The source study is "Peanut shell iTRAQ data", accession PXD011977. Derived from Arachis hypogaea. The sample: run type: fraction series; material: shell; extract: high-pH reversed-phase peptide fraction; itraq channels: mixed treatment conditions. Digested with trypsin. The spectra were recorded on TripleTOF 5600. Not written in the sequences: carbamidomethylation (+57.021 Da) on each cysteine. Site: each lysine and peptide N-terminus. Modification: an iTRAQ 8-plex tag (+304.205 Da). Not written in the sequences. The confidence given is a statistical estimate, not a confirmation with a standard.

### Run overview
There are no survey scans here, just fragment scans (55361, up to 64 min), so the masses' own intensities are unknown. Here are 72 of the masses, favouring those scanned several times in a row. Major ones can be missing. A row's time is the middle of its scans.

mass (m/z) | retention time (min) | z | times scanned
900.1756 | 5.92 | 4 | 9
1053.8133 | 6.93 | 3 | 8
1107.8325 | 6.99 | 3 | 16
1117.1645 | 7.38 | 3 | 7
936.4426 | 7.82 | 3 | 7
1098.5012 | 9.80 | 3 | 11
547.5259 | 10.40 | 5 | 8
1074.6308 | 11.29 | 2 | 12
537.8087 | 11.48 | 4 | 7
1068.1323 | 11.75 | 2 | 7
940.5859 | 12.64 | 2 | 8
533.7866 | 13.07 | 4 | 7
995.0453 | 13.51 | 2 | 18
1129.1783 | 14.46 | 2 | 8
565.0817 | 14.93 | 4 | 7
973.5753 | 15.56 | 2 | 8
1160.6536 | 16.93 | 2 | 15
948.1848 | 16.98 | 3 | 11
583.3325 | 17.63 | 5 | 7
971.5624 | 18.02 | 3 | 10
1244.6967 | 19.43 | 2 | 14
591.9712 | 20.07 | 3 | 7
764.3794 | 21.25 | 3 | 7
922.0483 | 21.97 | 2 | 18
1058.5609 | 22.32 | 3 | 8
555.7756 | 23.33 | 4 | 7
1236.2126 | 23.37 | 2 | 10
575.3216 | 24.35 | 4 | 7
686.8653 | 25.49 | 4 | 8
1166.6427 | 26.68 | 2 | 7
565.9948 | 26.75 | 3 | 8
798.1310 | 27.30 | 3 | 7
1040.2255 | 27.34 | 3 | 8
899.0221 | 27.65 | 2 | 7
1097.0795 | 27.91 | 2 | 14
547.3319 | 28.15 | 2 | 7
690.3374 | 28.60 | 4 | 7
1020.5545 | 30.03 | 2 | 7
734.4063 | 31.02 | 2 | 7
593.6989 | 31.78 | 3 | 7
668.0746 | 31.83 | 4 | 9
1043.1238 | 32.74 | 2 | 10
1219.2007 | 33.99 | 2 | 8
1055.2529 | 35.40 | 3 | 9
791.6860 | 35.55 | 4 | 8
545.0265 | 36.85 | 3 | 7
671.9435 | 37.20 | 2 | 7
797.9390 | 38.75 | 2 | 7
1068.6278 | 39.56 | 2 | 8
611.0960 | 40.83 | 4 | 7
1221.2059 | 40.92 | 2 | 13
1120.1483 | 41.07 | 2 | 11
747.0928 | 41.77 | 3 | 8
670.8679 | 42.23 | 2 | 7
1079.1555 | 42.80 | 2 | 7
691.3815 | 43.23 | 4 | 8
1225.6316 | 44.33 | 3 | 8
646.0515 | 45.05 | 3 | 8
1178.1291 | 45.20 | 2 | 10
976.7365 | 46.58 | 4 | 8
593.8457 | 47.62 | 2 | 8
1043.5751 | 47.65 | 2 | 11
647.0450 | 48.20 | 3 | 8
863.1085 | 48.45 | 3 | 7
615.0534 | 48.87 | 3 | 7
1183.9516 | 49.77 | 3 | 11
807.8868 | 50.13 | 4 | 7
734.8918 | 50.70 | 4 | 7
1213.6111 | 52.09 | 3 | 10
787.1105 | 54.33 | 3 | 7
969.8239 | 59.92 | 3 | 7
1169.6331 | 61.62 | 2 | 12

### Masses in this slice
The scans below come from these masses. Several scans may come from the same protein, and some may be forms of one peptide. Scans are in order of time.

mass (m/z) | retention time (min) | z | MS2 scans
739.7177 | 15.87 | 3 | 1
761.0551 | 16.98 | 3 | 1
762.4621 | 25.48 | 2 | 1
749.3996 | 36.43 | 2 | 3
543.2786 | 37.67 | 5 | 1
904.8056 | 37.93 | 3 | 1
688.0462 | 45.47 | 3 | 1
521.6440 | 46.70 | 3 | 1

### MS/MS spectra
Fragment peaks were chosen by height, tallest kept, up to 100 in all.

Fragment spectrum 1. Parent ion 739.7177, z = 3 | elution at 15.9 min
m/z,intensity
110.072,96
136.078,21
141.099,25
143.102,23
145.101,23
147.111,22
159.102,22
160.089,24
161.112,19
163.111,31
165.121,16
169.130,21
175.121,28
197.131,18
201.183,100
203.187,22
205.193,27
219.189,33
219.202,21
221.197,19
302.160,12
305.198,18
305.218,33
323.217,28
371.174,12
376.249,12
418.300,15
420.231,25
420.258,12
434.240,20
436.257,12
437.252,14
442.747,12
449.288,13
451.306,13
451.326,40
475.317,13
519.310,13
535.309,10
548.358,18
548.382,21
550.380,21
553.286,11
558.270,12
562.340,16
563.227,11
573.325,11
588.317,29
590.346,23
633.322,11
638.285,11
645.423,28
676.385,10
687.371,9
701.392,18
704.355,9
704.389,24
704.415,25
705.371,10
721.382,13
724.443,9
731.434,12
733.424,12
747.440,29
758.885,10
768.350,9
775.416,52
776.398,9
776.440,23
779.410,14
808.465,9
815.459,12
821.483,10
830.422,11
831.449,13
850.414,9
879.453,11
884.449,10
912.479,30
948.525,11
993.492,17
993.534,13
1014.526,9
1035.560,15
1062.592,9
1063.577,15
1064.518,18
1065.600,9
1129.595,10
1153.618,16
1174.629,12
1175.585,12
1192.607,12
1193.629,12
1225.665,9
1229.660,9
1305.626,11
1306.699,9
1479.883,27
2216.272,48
Fragment matches:
ion	m/z
y1	175.121
y6	588.317
y7	701.392
y8	830.422
y9	993.492
y10	1064.518
y11	1192.607
b2	519.310
b3	590.346
b4	704.389
b5	775.416
b6	912.479
b8	1153.618
b11++	758.885
b16++	993.534
y11-NH3	1175.585
b4-NH3	687.371
a3	562.340
H immonium	110.072
Y immonium	136.078
Proposed sequence: DVANAHIQAYEIPSATGR
Reliability: 99%
Source protein: NAD-dependent epimerase/dehydratase domain-containing protein (Ahy_A03g013818, A0A445DW92)

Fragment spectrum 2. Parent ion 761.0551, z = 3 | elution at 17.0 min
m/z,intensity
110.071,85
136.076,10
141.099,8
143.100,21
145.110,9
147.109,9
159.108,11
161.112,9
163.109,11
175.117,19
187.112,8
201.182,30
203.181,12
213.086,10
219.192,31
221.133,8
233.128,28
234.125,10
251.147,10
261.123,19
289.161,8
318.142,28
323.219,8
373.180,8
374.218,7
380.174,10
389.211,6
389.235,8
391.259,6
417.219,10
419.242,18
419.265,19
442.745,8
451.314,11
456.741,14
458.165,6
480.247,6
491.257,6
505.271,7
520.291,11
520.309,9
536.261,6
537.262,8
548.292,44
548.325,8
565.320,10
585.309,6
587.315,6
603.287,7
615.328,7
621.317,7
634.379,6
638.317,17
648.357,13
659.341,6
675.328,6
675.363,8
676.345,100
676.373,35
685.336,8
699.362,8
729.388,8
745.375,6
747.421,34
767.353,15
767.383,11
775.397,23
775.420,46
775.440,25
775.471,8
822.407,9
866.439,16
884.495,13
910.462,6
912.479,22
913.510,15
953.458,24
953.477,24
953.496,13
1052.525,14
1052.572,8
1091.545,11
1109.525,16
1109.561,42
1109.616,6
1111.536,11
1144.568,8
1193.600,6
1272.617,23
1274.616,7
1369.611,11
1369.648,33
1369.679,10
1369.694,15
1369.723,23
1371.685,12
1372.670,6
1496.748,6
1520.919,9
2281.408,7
Fragment matches:
ion	m/z
y1	175.117
y2	289.161
y5	638.317
y6	767.383
y7	866.439
y8	953.477
y9	1052.525
y10	1109.561
y11	1272.617
y12	1369.679
y12++	685.336
b2	548.292
b3	676.345
b4	775.420
b5	912.479
b5++	456.741
b6++	505.271
b12++	822.407
y3-NH3	373.180
y10-H2O	1091.545
b3-NH3	659.341
b10-H2O++	699.362
b11-H2O	1496.748
a1	391.259
a2	520.309
a3	648.357
a4	747.421
PYG internal	318.142
H immonium	110.071
Y immonium	136.076
Proposed sequence: NEQVHPYGVSVETFTNR
Reliability: 99%
Source protein: Desiccation-related protein PCC13-62 (Ahy_B01g055454, A0A445AWA2)

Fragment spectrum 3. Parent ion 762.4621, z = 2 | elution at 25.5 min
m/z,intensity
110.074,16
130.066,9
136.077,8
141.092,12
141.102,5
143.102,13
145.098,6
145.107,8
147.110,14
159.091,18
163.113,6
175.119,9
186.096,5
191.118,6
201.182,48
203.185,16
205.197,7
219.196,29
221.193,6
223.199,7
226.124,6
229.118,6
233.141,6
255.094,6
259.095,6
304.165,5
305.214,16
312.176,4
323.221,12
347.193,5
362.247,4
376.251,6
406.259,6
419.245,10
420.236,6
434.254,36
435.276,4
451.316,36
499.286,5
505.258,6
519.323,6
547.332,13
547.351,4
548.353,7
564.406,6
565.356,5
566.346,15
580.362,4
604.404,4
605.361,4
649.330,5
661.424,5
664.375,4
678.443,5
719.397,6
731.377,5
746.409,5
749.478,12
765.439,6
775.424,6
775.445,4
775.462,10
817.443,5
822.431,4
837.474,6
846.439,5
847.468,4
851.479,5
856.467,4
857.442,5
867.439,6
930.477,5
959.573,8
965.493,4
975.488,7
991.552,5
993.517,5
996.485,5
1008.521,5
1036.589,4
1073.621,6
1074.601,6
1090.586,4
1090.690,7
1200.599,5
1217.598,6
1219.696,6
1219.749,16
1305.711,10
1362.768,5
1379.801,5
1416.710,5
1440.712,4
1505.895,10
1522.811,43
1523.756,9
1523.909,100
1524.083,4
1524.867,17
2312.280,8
Fragment matches:
ion	m/z
y1	451.316
y2	565.356
y3	678.443
y4	749.478
y7	1090.690
b1	434.254
b2	547.332
b4	775.445
b6	959.573
b7	1073.621
y2-H2O	547.351
y3-NH3	661.424
y5-NH3	847.468
a1	406.259
precursor	1523.909
Proposed sequence: EILDALNK
Reliability: 80%
Source protein: Aldehyde dehydrogenase (Ahy_A03g012221, A0A445DSU1), if the peptide is right

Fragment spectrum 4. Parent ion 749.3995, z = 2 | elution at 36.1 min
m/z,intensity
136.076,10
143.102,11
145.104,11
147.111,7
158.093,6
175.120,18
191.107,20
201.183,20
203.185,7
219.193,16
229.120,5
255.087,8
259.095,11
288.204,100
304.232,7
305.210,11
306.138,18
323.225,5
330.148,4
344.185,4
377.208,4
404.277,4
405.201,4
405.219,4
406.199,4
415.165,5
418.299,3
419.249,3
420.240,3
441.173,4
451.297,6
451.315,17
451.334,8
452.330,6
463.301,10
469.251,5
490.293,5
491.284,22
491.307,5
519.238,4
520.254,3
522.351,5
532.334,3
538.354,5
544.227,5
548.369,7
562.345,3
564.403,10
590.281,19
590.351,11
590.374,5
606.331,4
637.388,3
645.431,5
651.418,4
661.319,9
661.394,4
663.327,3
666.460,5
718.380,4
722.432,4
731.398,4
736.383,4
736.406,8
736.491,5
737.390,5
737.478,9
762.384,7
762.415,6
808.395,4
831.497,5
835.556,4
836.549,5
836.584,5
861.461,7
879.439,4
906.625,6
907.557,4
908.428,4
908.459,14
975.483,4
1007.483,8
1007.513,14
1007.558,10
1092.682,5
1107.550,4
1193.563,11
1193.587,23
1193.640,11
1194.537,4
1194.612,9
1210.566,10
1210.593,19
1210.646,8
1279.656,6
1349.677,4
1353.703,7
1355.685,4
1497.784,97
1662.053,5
Fragment matches:
ion	m/z
y1	175.120
y2	288.204
y6	736.406
y8	908.459
y9	1007.513
b1	491.284
b2	590.351
b4	762.415
b5	861.461
b8	1210.593
y1-NH3	158.093
y6-H2O	718.380
a1	463.301
Y immonium	136.076
intact tag	305.210
Proposed sequence: WVGDVYADIR
Reliability: 98%
Source protein: Delta(3)-Delta(2)-enoyl-CoA isomerase (Ahy_B10g101006, A0A444WY93)

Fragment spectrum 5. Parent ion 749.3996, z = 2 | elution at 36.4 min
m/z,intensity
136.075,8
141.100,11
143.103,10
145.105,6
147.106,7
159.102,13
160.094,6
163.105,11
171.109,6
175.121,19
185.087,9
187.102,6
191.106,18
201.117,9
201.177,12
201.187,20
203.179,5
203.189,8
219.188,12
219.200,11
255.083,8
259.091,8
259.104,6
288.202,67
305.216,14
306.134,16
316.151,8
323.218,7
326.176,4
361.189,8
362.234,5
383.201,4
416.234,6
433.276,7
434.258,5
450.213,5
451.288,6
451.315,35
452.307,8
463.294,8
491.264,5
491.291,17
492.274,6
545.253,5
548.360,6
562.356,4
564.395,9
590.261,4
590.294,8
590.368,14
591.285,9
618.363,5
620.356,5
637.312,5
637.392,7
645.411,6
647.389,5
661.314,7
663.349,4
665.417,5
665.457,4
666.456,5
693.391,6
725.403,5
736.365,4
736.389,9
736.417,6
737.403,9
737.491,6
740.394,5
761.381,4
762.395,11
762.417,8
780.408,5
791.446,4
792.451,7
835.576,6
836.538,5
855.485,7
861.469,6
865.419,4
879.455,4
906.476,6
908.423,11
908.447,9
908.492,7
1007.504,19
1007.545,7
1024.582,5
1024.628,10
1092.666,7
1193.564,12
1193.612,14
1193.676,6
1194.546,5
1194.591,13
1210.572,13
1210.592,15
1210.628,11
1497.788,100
Same precursor as scan 4 and at about the same time. Shared peaks include scan 4's b4, b5, b8, y1, y2, y6, y8 and y9.
Fragment matches:
ion	m/z
y1	175.121
y2	288.202
y6	736.389
y8	908.447
y9	1007.504
b1	491.291
b2	590.368
b3	647.389
b4	762.417
b5	861.469
b8	1210.592
a1	463.294
a2	562.356
precursor-H2O++	740.394
precursor	1497.788
Y immonium	136.075
Proposed sequence: WVGDVYADIR
Reliability: 99%
Source protein: Delta(3)-Delta(2)-enoyl-CoA isomerase (Ahy_B10g101006, A0A444WY93)

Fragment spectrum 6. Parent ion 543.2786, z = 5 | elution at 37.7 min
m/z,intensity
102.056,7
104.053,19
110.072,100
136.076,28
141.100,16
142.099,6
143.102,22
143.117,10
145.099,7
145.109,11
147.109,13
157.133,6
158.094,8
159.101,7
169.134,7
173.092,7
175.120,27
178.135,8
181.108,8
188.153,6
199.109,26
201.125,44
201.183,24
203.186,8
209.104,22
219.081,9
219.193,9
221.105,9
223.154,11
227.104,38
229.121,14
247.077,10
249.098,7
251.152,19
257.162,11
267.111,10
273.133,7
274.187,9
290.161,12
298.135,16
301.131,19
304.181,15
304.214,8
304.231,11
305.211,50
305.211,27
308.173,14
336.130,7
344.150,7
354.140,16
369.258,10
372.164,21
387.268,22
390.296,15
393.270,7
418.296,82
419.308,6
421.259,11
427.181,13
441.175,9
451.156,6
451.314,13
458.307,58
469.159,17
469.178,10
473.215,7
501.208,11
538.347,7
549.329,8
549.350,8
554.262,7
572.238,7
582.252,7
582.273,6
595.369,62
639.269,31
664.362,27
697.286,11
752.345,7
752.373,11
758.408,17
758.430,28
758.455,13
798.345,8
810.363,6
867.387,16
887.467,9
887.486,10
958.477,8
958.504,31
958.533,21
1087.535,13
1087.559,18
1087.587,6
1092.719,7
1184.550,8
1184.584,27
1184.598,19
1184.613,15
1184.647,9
Fragment matches:
ion	m/z
y1	175.120
y2	274.187
y3	387.268
y4	458.307
y5	595.369
y6	758.430
y7	887.467
y8	958.504
y9	1087.559
y10	1184.613
b1	418.296
b2	549.329
b3	664.362
b17+++	752.373
y1-NH3	158.094
y2-NH3	257.162
y3-H2O	369.258
a1	390.296
HLG internal	308.173
SEH-H2O internal	336.130
SEH internal	354.140
YHA internal	372.164
PEAE internal	427.181
AEYH internal	501.208
E immonium	102.056
M immonium	104.053
H immonium	110.072
Y immonium	136.076
intact tag	305.211
Proposed sequence: LMDIDSEHLGIPEAEYHAIVR
Reliability: 99%
Source protein: DNA sliding clamp PCNA (Ahy_A06g026732, A0A445CLH1)

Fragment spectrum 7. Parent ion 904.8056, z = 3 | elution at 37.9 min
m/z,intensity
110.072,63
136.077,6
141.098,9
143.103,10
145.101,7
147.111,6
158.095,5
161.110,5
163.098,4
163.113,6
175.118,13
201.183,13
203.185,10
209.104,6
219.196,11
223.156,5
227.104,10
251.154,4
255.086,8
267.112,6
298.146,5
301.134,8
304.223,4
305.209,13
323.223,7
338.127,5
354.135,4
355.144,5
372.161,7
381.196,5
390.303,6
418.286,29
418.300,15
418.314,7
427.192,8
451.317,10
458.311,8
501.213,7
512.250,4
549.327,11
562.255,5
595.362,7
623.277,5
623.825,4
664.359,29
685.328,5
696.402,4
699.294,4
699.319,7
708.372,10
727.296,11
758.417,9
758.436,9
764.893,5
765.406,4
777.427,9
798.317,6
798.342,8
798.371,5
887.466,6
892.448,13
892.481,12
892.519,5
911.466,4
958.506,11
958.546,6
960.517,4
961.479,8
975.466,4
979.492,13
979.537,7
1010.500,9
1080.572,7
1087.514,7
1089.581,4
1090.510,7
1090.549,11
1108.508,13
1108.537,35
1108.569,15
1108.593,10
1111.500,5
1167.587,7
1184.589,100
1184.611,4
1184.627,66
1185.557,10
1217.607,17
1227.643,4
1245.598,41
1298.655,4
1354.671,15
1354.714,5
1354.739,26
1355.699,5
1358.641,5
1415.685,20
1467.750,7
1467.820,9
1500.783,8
Same neutral mass as scan 6, at another charge and at about the same time. Shared peaks include that scan's b3, y1, y4, y5, y6, y7, y8 and y10.
Fragment matches:
ion	m/z
y1	175.118
y4	458.311
y5	595.362
y6	758.436
y7	887.466
y8	958.506
y10	1184.611
y12	1354.714
y13	1467.820
b1	418.300
b2	549.327
b3	664.359
b5	892.481
b6	979.492
b7	1108.537
b8	1245.598
b10++	708.372
b11++	764.893
y1-NH3	158.095
y10-NH3	1167.587
b6-H2O	961.479
b7-H2O	1090.549
a1	390.303
a8	1217.607
H immonium	110.072
Y immonium	136.077
intact tag	305.209
Proposed sequence: LMDIDSEHLGIPEAEYHAIVR
Reliability: 99%
Source protein: DNA sliding clamp PCNA (Ahy_A06g026732, A0A445CLH1)

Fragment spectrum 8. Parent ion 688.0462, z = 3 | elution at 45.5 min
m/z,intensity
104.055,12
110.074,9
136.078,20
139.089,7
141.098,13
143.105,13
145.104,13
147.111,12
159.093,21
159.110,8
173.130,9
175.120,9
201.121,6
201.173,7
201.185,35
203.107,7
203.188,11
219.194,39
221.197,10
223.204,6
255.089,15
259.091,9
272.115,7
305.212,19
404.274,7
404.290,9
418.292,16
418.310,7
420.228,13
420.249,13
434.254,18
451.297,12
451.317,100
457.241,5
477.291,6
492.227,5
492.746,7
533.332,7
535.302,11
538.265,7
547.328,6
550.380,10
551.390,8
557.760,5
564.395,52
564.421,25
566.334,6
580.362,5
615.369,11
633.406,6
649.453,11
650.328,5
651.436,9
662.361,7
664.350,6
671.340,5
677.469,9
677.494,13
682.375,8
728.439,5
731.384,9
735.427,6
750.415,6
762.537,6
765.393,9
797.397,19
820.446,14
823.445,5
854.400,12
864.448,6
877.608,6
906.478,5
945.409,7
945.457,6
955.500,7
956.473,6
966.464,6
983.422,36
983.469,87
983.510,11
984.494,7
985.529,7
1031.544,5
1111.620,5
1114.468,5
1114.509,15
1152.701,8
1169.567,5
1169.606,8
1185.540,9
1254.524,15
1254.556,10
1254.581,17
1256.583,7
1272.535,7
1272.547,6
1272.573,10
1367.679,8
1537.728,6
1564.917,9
Fragment matches:
ion	m/z
y1	451.317
y2	564.395
y3	677.494
y5	877.608
b1	434.254
b2	535.302
b3	682.375
b4	797.397
b6	983.469
b7	1114.509
b8	1185.540
b9	1272.573
b3-H2O	664.350
b9-H2O	1254.556
M immonium	104.055
intact tag	305.212
Proposed sequence: ETFDGEMASLLLK
Reliability: 99%
Source protein: Aldehyde dehydrogenase (Ahy_A03g012221, A0A445DSU1)

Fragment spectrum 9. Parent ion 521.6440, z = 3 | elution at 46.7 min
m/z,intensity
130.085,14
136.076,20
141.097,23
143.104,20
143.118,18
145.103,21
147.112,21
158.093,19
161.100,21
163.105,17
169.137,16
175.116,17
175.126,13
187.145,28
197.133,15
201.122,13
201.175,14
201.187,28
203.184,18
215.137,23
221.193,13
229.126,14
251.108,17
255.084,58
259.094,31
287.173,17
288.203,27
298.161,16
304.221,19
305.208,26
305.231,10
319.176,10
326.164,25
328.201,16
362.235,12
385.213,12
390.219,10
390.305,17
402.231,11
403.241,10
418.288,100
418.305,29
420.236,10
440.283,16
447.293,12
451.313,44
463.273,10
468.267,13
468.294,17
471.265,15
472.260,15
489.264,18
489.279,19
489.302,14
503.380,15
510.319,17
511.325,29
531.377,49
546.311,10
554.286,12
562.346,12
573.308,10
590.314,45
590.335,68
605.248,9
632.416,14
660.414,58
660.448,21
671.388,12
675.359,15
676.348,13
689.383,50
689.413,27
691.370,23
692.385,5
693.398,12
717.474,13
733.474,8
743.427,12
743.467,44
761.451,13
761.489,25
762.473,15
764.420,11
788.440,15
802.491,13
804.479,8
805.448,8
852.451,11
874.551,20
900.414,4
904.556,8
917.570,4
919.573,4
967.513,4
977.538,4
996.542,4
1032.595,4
Fragment matches:
ion	m/z
y1	175.116
y2	288.203
y5	489.279
y6	590.335
y7	689.383
y8	802.491
b1	418.305
b2	531.377
b3	660.414
b5	874.551
y1-NH3	158.093
y3-NH3	328.201
y4-NH3	385.213
y5-H2O	471.265
y5-NH3	472.260
y6-NH3	573.308
y7-H2O	671.388
b4-H2O	743.467
a1	390.305
a2	503.380
Proposed sequence: LLETIVTSGGIR
Reliability: 98%
Source protein: VHS domain-containing protein (DS421_19g639300, A0A6B9V3C6)

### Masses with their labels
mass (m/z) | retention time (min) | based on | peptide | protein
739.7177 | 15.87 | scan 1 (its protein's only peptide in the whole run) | DVANAHIQAYEIPSATGR | NAD-dependent epimerase/dehydratase domain-containing protein (A0A445DW92) (rests on one peptide)
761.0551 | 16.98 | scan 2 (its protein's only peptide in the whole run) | NEQVHPYGVSVETFTNR | Desiccation-related protein PCC13-62 (A0A445AWA2) (rests on one peptide)
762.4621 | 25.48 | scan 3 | EILDALNK (uncertain) | Aldehyde dehydrogenase (A0A445DSU1), if the peptide is right
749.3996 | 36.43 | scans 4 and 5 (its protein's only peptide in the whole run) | WVGDVYADIR | Delta(3)-Delta(2)-enoyl-CoA isomerase (A0A444WY93) (rests on one peptide)
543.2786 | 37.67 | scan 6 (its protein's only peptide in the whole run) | LMDIDSEHLGIPEAEYHAIVR | DNA sliding clamp PCNA (A0A445CLH1) (rests on one peptide)
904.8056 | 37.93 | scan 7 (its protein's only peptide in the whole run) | LMDIDSEHLGIPEAEYHAIVR | DNA sliding clamp PCNA (A0A445CLH1) (rests on one peptide)
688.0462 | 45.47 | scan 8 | ETFDGEMASLLLK | Aldehyde dehydrogenase (A0A445DSU1)
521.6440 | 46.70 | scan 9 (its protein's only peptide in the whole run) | LLETIVTSGGIR | VHS domain-containing protein (A0A6B9V3C6) (rests on one peptide)